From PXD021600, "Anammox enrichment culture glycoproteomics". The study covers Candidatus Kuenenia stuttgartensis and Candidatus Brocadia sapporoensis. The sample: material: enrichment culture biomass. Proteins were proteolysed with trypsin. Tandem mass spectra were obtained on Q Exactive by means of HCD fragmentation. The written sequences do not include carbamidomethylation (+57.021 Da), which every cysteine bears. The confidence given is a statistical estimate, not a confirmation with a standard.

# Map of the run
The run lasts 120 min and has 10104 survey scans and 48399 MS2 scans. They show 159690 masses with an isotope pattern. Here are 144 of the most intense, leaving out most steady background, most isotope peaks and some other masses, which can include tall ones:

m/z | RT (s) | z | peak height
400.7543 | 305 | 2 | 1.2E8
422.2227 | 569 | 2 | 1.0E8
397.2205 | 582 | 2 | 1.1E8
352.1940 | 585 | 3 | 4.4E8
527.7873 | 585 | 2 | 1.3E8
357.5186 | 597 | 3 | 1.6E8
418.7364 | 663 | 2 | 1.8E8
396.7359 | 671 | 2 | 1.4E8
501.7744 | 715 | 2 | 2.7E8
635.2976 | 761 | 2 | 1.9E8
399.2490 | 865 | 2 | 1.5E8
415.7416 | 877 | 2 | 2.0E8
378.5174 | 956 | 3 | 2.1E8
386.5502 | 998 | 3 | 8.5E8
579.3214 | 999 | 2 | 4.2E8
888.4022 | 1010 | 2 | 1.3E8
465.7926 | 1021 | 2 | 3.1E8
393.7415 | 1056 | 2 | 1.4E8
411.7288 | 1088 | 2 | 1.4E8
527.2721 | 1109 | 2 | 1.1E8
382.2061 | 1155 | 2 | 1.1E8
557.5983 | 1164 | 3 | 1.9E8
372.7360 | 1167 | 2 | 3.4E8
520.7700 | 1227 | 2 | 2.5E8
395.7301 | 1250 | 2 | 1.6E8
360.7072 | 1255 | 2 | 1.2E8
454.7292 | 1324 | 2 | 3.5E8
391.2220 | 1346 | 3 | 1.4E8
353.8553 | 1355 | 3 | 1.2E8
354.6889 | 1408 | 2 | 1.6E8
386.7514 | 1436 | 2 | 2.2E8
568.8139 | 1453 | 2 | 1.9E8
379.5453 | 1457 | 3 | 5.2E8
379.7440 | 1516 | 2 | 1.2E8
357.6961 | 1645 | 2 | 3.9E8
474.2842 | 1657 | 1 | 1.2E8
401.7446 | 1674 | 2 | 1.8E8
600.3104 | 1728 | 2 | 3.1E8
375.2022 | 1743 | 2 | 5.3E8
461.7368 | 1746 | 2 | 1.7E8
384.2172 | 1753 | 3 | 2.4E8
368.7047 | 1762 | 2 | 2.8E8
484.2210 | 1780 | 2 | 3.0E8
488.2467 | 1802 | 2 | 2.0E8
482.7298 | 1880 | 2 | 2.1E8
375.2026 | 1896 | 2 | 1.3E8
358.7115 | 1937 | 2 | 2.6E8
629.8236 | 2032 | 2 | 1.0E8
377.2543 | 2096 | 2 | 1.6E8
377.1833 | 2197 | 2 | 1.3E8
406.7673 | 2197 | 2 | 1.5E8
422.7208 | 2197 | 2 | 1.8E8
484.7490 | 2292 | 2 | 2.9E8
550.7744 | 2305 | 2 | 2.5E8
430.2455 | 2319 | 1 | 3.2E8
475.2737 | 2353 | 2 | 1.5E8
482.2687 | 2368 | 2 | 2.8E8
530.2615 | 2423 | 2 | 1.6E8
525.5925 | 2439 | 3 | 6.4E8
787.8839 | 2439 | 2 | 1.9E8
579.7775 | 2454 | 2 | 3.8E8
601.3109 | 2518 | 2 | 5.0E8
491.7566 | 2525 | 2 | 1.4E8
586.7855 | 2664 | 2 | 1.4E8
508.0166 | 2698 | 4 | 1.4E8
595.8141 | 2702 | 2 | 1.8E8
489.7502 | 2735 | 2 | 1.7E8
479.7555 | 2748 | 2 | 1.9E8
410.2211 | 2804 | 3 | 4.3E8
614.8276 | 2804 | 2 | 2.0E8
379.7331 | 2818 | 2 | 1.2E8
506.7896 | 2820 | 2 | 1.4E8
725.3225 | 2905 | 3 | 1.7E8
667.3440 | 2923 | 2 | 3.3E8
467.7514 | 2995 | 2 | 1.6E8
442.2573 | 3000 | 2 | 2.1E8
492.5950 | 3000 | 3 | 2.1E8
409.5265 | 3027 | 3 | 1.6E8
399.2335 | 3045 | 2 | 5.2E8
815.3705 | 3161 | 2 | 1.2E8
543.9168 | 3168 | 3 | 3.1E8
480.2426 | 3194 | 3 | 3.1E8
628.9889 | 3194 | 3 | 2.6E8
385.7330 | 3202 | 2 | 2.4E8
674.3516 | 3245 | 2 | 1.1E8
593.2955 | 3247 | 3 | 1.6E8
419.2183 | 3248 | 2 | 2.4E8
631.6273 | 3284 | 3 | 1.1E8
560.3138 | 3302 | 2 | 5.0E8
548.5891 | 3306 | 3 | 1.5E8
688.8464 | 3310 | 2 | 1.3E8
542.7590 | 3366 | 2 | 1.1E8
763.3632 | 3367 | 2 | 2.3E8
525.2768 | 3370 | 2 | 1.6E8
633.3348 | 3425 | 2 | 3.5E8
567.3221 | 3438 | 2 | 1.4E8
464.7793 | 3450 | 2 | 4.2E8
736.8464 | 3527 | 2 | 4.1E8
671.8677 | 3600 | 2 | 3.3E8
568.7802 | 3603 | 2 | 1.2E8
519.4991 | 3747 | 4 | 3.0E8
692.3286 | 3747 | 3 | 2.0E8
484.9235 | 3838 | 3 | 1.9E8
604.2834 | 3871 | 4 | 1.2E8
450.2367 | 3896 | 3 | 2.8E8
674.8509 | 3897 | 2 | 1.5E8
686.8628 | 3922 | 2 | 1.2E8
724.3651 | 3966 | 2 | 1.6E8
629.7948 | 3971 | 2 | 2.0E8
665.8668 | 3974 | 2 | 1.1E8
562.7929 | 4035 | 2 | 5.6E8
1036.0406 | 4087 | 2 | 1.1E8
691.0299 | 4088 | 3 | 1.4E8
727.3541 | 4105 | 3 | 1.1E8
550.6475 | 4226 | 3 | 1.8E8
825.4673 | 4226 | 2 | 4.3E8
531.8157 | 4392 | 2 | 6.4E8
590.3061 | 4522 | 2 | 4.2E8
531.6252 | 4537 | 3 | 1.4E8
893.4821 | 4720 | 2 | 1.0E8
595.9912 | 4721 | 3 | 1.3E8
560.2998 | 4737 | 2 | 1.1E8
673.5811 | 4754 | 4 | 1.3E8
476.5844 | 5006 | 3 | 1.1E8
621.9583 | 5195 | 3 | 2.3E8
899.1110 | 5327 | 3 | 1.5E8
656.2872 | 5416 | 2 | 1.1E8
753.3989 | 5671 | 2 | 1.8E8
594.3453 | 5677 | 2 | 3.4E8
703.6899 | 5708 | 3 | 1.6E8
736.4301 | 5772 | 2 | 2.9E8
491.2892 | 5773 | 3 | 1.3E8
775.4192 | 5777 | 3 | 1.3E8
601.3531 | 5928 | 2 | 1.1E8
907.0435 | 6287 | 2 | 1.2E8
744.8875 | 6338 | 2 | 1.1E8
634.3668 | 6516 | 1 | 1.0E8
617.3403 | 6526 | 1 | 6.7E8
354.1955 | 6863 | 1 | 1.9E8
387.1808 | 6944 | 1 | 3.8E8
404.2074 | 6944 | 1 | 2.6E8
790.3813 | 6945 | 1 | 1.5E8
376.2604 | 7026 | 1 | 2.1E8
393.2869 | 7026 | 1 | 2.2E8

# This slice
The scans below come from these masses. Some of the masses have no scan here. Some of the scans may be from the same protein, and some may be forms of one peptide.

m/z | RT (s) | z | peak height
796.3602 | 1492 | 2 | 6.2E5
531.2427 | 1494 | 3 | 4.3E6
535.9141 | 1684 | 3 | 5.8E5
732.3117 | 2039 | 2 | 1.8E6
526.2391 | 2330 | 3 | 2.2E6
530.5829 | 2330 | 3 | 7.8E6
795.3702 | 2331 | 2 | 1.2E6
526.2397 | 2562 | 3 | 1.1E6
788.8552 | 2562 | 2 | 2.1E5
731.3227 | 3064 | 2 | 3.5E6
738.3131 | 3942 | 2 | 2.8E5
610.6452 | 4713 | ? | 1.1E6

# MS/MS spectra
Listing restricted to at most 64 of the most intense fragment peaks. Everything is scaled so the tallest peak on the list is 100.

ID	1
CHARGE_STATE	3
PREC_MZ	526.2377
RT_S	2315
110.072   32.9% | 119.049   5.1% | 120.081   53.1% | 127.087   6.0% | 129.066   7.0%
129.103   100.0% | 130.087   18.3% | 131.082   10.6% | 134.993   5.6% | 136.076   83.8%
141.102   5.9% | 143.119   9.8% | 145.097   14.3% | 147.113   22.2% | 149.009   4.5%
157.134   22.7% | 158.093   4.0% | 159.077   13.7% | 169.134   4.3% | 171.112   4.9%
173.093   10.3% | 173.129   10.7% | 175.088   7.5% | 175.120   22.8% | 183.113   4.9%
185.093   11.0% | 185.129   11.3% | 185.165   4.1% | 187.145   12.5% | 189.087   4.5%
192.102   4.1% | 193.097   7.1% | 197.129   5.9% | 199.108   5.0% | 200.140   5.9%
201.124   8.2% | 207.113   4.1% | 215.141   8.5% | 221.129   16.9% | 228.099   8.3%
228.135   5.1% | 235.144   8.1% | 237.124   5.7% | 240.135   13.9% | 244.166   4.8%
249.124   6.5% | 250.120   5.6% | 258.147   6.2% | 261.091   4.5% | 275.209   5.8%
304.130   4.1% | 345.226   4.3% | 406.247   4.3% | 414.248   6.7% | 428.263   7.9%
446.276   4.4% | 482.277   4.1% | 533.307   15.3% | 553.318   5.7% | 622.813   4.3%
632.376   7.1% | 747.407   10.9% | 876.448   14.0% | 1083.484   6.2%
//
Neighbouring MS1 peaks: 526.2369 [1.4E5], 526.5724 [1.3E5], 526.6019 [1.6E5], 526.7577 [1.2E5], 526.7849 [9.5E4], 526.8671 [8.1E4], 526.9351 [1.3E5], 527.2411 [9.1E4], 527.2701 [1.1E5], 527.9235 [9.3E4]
Fragment matches: immonium F = 120.081 | y1-H2O = 129.103 | y1-NH3 = 130.087 | a2 = 131.082 | immonium Y = 136.076 | y1 = 147.113 | b2 = 159.077 | y2 = 275.209 | b3-H2O = 304.130 | y3 = 406.247 | y4 = 553.318 | y9 = 1083.484
Match: TGYTAGN(deam)ENDFMKK
Est. probability: 55%
Other possibilities: TGYTAGNEN(deam)DFMKK (confidence 30%)
Localization is not certain.
Source protein: Nitrite oxidoreductase subunit A (narG, Q1PZD8, Kuenenia stuttgartiensis)

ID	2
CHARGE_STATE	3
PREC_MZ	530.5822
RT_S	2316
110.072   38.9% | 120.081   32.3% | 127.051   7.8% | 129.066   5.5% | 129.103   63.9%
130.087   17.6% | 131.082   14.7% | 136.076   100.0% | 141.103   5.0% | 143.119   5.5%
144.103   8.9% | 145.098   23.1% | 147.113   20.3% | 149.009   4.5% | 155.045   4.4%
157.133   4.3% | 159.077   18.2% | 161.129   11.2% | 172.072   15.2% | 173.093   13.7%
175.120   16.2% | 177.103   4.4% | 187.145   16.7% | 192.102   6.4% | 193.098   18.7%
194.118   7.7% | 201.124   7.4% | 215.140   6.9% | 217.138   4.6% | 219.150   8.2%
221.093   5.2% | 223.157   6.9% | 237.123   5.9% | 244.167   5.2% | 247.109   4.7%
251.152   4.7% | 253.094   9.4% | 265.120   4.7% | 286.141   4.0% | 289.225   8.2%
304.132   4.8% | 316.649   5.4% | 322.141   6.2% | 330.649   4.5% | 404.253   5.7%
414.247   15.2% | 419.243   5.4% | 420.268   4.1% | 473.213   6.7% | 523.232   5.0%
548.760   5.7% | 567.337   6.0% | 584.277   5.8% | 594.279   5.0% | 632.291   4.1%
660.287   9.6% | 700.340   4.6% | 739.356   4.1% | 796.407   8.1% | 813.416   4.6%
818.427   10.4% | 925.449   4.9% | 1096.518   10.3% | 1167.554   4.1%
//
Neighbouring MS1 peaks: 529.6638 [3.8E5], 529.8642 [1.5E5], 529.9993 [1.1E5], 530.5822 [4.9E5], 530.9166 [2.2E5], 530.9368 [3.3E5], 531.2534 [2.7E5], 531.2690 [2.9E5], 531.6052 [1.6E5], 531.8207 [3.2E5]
Fragment matches: immonium F = 120.081 | y1-H2O = 129.103 | y1-NH3 = 130.087 | a2 = 131.082 | immonium Y = 136.076 | y1 = 147.113 | b2 = 159.077 | y2 = 289.225 | b3-H2O = 304.132 | b3 = 322.141 | y3 = 420.268 | y9^2+ = 548.760 | y4 = 567.337 | y10^2+ = 584.277 | y6 = 796.407 | y7 = 925.449 | y9 = 1096.518 | y10 = 1167.554
Match: TGYTAGNENDFMK(me)K
Est. probability: 90%
Other possibilities: none in contention
Source protein: Nitrite oxidoreductase subunit A (narG, Q1PZD8, Kuenenia stuttgartiensis)

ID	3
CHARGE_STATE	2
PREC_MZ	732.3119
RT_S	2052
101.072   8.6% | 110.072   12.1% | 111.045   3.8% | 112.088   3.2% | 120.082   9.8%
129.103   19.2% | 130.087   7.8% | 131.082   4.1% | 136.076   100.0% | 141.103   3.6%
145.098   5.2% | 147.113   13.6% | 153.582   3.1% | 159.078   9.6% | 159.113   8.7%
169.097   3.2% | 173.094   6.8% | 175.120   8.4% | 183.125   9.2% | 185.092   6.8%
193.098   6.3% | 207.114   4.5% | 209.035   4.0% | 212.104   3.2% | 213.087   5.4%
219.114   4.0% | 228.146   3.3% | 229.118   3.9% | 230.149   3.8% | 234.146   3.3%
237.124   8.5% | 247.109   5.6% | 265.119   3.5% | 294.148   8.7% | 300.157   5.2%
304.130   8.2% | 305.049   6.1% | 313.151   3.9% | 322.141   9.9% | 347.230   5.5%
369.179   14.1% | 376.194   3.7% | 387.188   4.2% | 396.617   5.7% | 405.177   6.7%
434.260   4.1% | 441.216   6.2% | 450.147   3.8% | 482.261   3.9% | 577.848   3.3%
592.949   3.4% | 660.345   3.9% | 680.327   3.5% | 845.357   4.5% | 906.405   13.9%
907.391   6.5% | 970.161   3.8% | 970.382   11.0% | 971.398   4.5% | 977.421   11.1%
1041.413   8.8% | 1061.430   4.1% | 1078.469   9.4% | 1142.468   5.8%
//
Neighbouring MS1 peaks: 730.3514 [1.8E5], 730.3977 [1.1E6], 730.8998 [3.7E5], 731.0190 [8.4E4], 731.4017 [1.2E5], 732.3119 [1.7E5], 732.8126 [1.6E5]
Compared with scan 2, this peptide measures about 126.12 Da lighter. The peaks in common include that scan's b2, b3 and y1. Shifted by that mass: that scan's y3 to 294.148 (y2 here), y4 to 441.216 (y3 here), y9 to 970.382 (y8 here).
Fragment matches: immonium F = 120.082 | y1-H2O = 129.103 | y1-NH3 = 130.087 | a2 = 131.082 | immonium Y = 136.076 | internal TA-CO = 145.098 | y1 = 147.113 | b2 = 159.078 | internal TA = 173.094 | y2-CH4SO = 230.149 | internal YT-CO = 237.124 | internal YT-H2O = 247.109 | internal YT = 265.119 | y2 = 294.148 | b3-H2O = 304.130 | b3 = 322.141 | b4-H2O = 405.177 | y3 = 441.216 | y8 = 970.382 | y9 = 1041.413 | y10 = 1142.468
Match: TGYTAGNENDFM(ox)K
Est. probability: 99%
Other possibilities: none in contention
Source protein: Nitrite oxidoreductase subunit A (narG, Q1PZD8, Kuenenia stuttgartiensis)

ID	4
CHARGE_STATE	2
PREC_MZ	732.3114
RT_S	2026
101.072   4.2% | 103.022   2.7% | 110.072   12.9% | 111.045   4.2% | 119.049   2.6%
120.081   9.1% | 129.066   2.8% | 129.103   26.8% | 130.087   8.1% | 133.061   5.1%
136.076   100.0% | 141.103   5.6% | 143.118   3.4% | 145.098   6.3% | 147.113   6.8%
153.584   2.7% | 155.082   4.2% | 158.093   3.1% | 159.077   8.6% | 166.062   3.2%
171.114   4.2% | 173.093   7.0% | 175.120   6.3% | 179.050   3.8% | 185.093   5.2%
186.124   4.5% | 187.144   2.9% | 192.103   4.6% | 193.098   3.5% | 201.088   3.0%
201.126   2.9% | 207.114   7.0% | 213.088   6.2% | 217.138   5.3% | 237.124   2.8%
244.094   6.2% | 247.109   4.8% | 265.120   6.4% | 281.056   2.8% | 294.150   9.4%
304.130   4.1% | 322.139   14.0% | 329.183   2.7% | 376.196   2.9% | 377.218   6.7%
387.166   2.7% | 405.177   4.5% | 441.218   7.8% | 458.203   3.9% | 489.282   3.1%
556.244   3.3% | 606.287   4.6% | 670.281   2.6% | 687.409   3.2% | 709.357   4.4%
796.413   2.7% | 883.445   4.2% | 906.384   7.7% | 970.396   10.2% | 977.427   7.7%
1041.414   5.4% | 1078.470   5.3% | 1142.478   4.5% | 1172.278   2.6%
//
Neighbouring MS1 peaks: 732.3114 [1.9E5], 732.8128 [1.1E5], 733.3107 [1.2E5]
Same precursor as scan 3 and at about the same time. Recurring here: scan 3's b2, b3, y1, y2, y3, y8 and y10.
Fragment matches: internal AG-CO = 101.072 | immonium F = 120.081 | internal AG = 129.066 | y1-H2O = 129.103 | y1-NH3 = 130.087 | immonium Y = 136.076 | internal TA-CO = 145.098 | y1 = 147.113 | internal TA-H2O = 155.082 | b2 = 159.077 | internal TA = 173.093 | internal YT-CO = 237.124 | internal NE = 244.094 | internal YT-H2O = 247.109 | internal YT = 265.120 | y2 = 294.150 | b3-H2O = 304.130 | b3 = 322.139 | y3-CH4SO = 377.218 | b4-H2O = 405.177 | y3 = 441.218 | y4 = 556.244 | y5-CH4SO = 606.287 | y5 = 670.281 | y8 = 970.396 | y10 = 1142.478
Match: TGYTAGNENDFM(ox)K
Est. probability: 99%
Other possibilities: none in contention
Source protein: Nitrite oxidoreductase subunit A (narG, Q1PZD8, Kuenenia stuttgartiensis)

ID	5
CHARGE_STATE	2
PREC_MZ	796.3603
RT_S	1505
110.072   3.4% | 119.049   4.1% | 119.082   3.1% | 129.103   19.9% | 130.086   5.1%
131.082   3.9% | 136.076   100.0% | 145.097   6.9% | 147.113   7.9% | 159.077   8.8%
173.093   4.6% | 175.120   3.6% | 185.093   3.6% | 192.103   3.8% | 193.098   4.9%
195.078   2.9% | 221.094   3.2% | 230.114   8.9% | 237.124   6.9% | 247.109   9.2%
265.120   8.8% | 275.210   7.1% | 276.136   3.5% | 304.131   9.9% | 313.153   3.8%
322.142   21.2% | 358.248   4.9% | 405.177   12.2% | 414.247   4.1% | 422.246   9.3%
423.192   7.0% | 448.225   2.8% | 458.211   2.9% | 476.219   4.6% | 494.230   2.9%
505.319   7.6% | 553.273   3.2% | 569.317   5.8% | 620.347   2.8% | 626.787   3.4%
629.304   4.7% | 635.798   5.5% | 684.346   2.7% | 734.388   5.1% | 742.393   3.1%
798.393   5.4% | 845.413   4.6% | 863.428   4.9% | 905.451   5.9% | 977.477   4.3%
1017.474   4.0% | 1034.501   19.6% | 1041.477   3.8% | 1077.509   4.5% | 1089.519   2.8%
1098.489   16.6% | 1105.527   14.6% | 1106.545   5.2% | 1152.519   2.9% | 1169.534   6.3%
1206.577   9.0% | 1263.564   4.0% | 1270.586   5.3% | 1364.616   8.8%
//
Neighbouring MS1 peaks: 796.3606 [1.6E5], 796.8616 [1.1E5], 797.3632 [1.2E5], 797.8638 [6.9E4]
Relative to scan 3, this peptide measures about 128.10 Da heavier. Shared peaks include scan 3's b2, b3 and y1. Moved by the same mass: scan 3's y2 to 422.246 (y3 here), y3 to 569.317 (y4 here), y8 to 1098.489 (y9 here), y9 to 1169.534 (y10 here), y10 to 1270.586 (y11 here).
Fragment matches: y1-H2O = 129.103 | y1-NH3 = 130.086 | a2 = 131.082 | immonium Y = 136.076 | internal TA-CO = 145.097 | y1 = 147.113 | b2 = 159.077 | internal TA = 173.093 | internal GY-CO = 193.098 | internal GY = 221.094 | internal TAG = 230.114 | internal YT-CO = 237.124 | internal YT-H2O = 247.109 | internal YT = 265.120 | y2 = 275.210 | b3-H2O = 304.131 | b3 = 322.142 | y3-CH4SO = 358.248 | b4-H2O = 405.177 | y3 = 422.246 | b4 = 423.192 | b5-H2O = 476.219 | b5 = 494.230 | y4-CH4SO = 505.319 | y4 = 569.317 | y5-CH4SO = 620.347 | y11-H2O^2+ = 626.787 | y11^2+ = 635.798 | y5 = 684.346 | y6-CH4SO = 734.388 | y6 = 798.393 | y7-CH4SO = 863.428 | y8-CH4SO = 977.477 | y9-CH4SO = 1034.501 | y8 = 1041.477 | y9 = 1098.489 | y10-NH3 = 1152.519 | y10 = 1169.534 | y11 = 1270.586
Match: TGYTAGNENDFM(ox)KK
Est. probability: 99%
Other possibilities: none in contention
Source protein: Nitrite oxidoreductase subunit A (narG, Q1PZD8, Kuenenia stuttgartiensis)

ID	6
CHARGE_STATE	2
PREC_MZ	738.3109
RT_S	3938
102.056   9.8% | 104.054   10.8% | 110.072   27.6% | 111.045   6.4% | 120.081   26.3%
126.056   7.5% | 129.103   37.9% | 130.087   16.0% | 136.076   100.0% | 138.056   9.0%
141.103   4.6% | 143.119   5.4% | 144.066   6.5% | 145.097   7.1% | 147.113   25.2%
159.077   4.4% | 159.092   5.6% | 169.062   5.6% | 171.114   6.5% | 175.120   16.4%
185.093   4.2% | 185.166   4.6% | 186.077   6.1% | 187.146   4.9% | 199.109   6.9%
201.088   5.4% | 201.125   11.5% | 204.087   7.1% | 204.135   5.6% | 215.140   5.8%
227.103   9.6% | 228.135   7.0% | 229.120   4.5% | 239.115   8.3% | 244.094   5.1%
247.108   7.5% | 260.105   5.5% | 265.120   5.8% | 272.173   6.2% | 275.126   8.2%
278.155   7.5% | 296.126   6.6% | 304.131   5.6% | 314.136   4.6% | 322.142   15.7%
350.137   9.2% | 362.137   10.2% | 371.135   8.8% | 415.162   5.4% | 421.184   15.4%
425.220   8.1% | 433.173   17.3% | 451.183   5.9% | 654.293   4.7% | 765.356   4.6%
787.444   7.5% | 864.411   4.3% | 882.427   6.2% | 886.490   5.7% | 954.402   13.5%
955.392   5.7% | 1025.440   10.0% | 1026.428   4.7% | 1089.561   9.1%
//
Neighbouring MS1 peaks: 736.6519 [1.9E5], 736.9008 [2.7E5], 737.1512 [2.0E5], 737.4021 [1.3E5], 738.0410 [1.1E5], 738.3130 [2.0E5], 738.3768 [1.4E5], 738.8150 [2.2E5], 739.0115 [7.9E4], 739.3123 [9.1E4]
Fragment matches: immonium E = 102.056 | immonium M = 104.054 | immonium F = 120.081 | y1-H2O = 129.103 | y1-NH3 = 130.087 | immonium Y = 136.076 | y1 = 147.113 | b2 = 159.077 | internal T(fo)A = 201.088 | internal NE = 244.094 | y2 = 278.155 | b3-H2O = 304.131 | b3 = 322.142 | internal GYT(fo) = 350.137 | internal GNEN = 415.162 | y3 = 425.220 | b4-H2O = 433.173 | b4 = 451.183 | y5 = 654.293 | y8 = 954.402 | y9 = 1025.440
Match: TGYT(fo)AGNENDFMK
Est. probability: 50%
Other possibilities: (fo)-TGYTAGNENDFMK (confidence 35%)
Localization is not certain.
Source protein: Nitrite oxidoreductase subunit A (narG, Q1PZD8, Kuenenia stuttgartiensis)

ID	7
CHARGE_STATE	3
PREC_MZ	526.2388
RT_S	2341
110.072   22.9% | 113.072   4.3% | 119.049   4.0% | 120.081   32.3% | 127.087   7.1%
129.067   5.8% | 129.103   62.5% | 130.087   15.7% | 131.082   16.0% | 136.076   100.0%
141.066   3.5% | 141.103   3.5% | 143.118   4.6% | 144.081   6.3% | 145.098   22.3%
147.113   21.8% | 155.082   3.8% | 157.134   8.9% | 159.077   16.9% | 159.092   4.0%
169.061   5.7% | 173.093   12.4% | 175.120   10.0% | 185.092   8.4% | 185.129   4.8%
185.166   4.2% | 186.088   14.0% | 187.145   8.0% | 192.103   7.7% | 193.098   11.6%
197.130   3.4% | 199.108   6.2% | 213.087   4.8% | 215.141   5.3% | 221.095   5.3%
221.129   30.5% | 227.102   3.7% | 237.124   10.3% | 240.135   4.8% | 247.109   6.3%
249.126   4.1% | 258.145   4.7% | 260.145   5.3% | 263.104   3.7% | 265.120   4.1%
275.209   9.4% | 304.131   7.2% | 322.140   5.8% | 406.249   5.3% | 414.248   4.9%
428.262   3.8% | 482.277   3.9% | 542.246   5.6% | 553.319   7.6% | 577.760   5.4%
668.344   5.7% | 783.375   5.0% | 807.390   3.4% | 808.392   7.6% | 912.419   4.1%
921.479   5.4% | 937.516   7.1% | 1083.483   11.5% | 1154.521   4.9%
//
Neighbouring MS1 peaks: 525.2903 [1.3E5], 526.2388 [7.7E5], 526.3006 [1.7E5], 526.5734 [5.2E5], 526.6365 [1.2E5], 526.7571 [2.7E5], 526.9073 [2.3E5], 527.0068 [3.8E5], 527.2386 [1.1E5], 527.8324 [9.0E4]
Relative to scan 2, this peptide measures about 13.03 Da lighter. Recurring here: scan 2's b2, b3 and y1. Moved by the same mass, divided by the ion's charge: scan 2's y6 to 783.375, y7 to 912.419, y9 to 1083.483, y9^2+ to 542.246, y10 to 1154.521.
Fragment matches: immonium F = 120.081 | internal AG = 129.067 | y1-H2O = 129.103 | y1-NH3 = 130.087 | a2 = 131.082 | immonium Y = 136.076 | b2-H2O = 141.066 | internal TA-CO = 145.098 | y1 = 147.113 | internal TA-H2O = 155.082 | b2 = 159.077 | internal TA = 173.093 | internal GY-CO = 193.098 | internal GY = 221.095 | internal YT-CO = 237.124 | internal YT-H2O = 247.109 | internal MK = 260.145 | internal DF = 263.104 | internal YT = 265.120 | y2 = 275.209 | b3-H2O = 304.131 | b3 = 322.140 | y3 = 406.249 | y9^2+ = 542.246 | y4 = 553.319 | y10^2+ = 577.760 | y5 = 668.344 | y6 = 783.375 | y7 = 912.419 | y9 = 1083.483 | y10 = 1154.521
Match: TGYTAGNEN(deam)DFMKK
Est. probability: 99%
Other possibilities: none in contention
Source protein: Nitrite oxidoreductase subunit A (narG, Q1PZD8, Kuenenia stuttgartiensis)

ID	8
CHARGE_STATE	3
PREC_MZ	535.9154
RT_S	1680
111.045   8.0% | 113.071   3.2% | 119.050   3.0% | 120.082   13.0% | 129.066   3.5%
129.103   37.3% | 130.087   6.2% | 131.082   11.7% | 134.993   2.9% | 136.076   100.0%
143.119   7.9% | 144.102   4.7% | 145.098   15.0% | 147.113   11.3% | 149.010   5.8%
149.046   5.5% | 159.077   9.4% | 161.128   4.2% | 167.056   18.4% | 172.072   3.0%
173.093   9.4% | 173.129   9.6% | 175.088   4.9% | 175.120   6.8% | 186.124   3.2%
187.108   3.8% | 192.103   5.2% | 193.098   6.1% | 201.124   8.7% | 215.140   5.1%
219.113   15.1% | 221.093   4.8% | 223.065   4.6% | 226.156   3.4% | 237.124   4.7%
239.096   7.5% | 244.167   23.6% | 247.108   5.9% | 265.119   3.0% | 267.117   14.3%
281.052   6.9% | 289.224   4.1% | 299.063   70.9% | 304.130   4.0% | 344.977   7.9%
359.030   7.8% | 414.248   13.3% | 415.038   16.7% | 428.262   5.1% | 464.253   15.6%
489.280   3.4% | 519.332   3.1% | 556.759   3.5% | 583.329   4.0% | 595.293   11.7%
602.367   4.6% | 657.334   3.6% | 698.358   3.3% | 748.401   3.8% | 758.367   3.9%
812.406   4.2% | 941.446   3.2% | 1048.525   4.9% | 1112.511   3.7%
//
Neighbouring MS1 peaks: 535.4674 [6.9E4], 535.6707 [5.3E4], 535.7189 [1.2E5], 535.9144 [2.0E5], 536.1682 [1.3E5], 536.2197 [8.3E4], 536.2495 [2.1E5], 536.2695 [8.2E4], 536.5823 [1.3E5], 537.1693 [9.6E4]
Compared with scan 5, this peptide measures about 14.02 Da heavier. Recurring here: that scan's b2 and y1. Moved by the same mass: scan 5's y2 to 289.224, y4 to 583.329, y5 to 698.358, y6 to 812.406, y9 to 1112.511.
Fragment matches: immonium F = 120.082 | y1-H2O = 129.103 | y1-NH3 = 130.087 | a2 = 131.082 | immonium Y = 136.076 | y1 = 147.113 | b2 = 159.077 | y2 = 289.224 | b3-H2O = 304.130 | y4-CH4SO = 519.332 | y9^2+ = 556.759 | y4 = 583.329 | y5 = 698.358 | y6-CH4SO = 748.401 | y6 = 812.406 | y7 = 941.446 | y9 = 1112.511
Match: TGYTAGNENDFM(ox)K(me)K
Est. probability: 70%
Other possibilities: none in contention
Source protein: Nitrite oxidoreductase subunit A (narG, Q1PZD8, Kuenenia stuttgartiensis), if the peptide is right

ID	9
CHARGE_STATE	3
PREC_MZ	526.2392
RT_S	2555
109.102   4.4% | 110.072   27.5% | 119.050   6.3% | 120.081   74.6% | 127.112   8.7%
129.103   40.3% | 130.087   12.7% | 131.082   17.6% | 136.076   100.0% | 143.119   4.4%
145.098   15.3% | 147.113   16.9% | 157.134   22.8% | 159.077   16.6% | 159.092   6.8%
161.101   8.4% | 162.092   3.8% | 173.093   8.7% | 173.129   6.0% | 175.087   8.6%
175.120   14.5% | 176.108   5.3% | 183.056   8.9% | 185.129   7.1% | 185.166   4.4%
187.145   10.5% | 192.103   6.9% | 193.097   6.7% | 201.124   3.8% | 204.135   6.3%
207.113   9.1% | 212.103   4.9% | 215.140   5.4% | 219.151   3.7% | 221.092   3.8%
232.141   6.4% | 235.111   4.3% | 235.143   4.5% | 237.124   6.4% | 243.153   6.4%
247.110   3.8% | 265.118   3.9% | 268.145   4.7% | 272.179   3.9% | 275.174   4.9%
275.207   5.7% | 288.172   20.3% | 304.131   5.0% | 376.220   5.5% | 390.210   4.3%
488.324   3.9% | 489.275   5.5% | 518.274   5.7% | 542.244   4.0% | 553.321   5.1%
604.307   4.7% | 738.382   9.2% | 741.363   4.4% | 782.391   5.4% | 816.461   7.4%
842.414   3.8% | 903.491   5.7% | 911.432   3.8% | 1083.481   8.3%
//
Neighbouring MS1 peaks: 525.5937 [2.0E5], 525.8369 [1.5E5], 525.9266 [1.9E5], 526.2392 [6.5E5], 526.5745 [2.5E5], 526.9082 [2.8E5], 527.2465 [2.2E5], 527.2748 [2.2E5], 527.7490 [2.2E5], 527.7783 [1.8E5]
Same precursor as scan 7, but 4 min later. A modification may sit on another residue here, which would move the fragments between the two sites. Shared peaks include scan 7's b2, y1, y2, y4, y9 and y9^2+.
Fragment matches: immonium F = 120.081 | y1-H2O = 129.103 | y1-NH3 = 130.087 | a2 = 131.082 | immonium Y = 136.076 | internal TA-CO = 145.098 | y1 = 147.113 | b2 = 159.077 | internal TA = 173.093 | internal GY-CO = 193.097 | internal GY = 221.092 | internal YT-CO = 237.124 | internal YT-H2O = 247.110 | internal YT = 265.118 | y2 = 275.207 | b3-H2O = 304.131 | y9^2+ = 542.244 | y4 = 553.321 | y6 = 782.391 | y7 = 911.432 | y9 = 1083.481
Match: TGYTAGN(deam)ENDFMKK
Est. probability: 95%
Other possibilities: none in contention
Source protein: Nitrite oxidoreductase subunit A (narG, Q1PZD8, Kuenenia stuttgartiensis)

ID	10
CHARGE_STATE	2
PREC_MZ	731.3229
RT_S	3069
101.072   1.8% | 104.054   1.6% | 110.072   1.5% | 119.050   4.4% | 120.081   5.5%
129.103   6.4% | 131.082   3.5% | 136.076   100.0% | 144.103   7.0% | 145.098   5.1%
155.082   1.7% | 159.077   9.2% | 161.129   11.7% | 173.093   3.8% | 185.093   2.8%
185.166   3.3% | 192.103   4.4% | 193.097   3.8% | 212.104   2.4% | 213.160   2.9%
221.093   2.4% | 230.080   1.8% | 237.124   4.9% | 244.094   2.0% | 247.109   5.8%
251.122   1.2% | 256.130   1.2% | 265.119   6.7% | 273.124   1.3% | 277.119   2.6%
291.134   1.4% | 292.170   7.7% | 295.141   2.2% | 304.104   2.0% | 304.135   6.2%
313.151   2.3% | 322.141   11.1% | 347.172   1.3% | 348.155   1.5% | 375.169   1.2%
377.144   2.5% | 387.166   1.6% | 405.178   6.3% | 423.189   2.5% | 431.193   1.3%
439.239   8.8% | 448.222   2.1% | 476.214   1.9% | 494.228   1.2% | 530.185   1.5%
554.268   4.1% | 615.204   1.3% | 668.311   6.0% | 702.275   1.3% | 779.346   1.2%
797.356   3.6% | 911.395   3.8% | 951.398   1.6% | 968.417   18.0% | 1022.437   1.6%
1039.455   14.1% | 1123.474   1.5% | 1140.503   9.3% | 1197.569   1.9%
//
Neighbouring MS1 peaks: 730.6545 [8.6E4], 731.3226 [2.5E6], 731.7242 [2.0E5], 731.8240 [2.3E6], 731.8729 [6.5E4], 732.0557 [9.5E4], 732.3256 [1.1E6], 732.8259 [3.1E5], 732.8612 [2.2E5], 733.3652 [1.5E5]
Fragment matches: nothing assigned
Match: unidentified

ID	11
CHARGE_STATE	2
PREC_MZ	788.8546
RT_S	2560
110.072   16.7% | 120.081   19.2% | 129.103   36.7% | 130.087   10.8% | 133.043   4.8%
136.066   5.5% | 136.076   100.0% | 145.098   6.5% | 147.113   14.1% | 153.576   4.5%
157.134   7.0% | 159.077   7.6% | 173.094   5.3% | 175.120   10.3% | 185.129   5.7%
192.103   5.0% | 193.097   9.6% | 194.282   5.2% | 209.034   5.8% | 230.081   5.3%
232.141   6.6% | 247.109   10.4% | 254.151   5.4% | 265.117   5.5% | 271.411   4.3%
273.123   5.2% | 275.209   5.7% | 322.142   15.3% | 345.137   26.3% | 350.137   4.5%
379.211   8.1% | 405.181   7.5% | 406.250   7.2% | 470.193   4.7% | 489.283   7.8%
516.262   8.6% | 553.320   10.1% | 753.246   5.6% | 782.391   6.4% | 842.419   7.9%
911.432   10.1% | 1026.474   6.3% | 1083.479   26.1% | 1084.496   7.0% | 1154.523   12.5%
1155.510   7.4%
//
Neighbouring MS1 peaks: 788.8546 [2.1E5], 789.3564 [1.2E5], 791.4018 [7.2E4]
The same neutral mass as scan 7, at another charge, but 4 min later. A modification may sit on another residue here, which would move the fragments between the two sites. Shared peaks include scan 7's b2, b3, y1, y2, y3, y4, y9 and y10.
Fragment matches: immonium F = 120.081 | y1-H2O = 129.103 | y1-NH3 = 130.087 | immonium Y = 136.076 | internal TA-CO = 145.098 | y1 = 147.113 | b2 = 159.077 | internal TA = 173.094 | internal ND = 230.081 | internal YT-H2O = 247.109 | internal YT = 265.117 | y2 = 275.209 | b3 = 322.142 | b4-H2O = 405.181 | y3 = 406.250 | y4 = 553.320 | y6 = 782.391 | y7 = 911.432 | y8 = 1026.474 | y9 = 1083.479 | y10 = 1154.523
Match: TGYTAGN(deam)ENDFMKK
Est. probability: 98%
Other possibilities: none in contention
Source protein: Nitrite oxidoreductase subunit A (narG, Q1PZD8, Kuenenia stuttgartiensis)

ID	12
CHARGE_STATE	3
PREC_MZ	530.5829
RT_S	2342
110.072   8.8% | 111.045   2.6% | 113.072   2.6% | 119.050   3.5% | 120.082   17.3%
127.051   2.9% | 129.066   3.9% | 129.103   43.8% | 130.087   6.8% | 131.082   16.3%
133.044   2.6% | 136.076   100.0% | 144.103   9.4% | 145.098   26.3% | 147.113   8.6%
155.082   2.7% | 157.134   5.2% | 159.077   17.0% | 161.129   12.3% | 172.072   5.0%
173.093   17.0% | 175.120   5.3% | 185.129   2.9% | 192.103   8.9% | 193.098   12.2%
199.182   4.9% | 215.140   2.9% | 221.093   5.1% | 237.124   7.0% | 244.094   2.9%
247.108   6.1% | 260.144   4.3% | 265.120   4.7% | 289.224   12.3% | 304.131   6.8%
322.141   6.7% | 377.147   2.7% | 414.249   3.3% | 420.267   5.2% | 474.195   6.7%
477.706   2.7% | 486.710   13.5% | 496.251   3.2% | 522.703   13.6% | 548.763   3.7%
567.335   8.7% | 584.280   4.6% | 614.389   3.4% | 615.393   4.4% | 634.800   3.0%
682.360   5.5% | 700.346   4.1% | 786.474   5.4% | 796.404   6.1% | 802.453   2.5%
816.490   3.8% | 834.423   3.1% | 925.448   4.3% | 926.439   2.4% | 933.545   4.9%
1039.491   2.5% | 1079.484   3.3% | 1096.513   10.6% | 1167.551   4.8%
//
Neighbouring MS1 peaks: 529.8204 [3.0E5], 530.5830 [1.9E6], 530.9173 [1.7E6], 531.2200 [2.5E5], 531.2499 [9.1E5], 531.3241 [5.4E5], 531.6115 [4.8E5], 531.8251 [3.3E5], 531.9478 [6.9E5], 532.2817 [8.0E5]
Same precursor as scan 2 and at about the same time. Recurring here: that scan's y3, y4, y6, y7, y9, y9^2+, y10 and y10^2+.
Fragment matches: immonium F = 120.082 | internal AG = 129.066 | y1-H2O = 129.103 | y1-NH3 = 130.087 | a2 = 131.082 | immonium Y = 136.076 | internal TA-CO = 145.098 | y1 = 147.113 | internal TA-H2O = 155.082 | b2 = 159.077 | internal GN = 172.072 | internal TA = 173.093 | internal GY-CO = 193.098 | internal GY = 221.093 | internal YT-CO = 237.124 | internal NE = 244.094 | internal YT-H2O = 247.108 | internal YT = 265.120 | y2 = 289.224 | b3-H2O = 304.131 | b3 = 322.141 | internal NDF = 377.147 | y3 = 420.267 | y9^2+ = 548.763 | y4 = 567.335 | y10^2+ = 584.280 | y11^2+ = 634.800 | y5 = 682.360 | y6 = 796.404 | y7 = 925.448 | y8 = 1039.491 | y9-NH3 = 1079.484 | y9 = 1096.513 | y10 = 1167.551
Match: TGYTAGNENDFMK(me)K
Est. probability: 90%
Other possibilities: none in contention
Source protein: Nitrite oxidoreductase subunit A (narG, Q1PZD8, Kuenenia stuttgartiensis)

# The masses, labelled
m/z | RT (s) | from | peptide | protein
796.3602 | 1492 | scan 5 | TGYTAGNENDFM(ox)KK | narG
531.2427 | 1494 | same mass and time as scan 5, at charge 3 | TGYTAGNENDFM(ox)KK | narG
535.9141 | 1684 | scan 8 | TGYTAGNENDFM(ox)K(me)K (uncertain) | narG, if the peptide is right
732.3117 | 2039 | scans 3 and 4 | TGYTAGNENDFM(ox)K | narG
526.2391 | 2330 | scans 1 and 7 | TGYTAGNEN(deam)DFMKK | narG
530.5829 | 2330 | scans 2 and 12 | TGYTAGNENDFMK(me)K | narG
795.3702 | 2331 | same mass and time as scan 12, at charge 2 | TGYTAGNENDFMK(me)K | narG
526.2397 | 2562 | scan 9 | TGYTAGN(deam)ENDFMKK | narG
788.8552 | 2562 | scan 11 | TGYTAGN(deam)ENDFMKK | narG
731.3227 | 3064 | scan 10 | unassigned | -
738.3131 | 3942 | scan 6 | TGYT(fo)AGNENDFMK (site uncertain) | narG
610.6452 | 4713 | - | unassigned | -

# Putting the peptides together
- Scans 1, 2, 3, 4, 5, 6, 7, 9, 11 and 12: 2 peptides of Nitrite oxidoreductase subunit A (narG, Q1PZD8, Kuenenia stuttgartiensis). These scans cover residues 1124-1137 of its 1148 residues. Scan 8 may belong here too.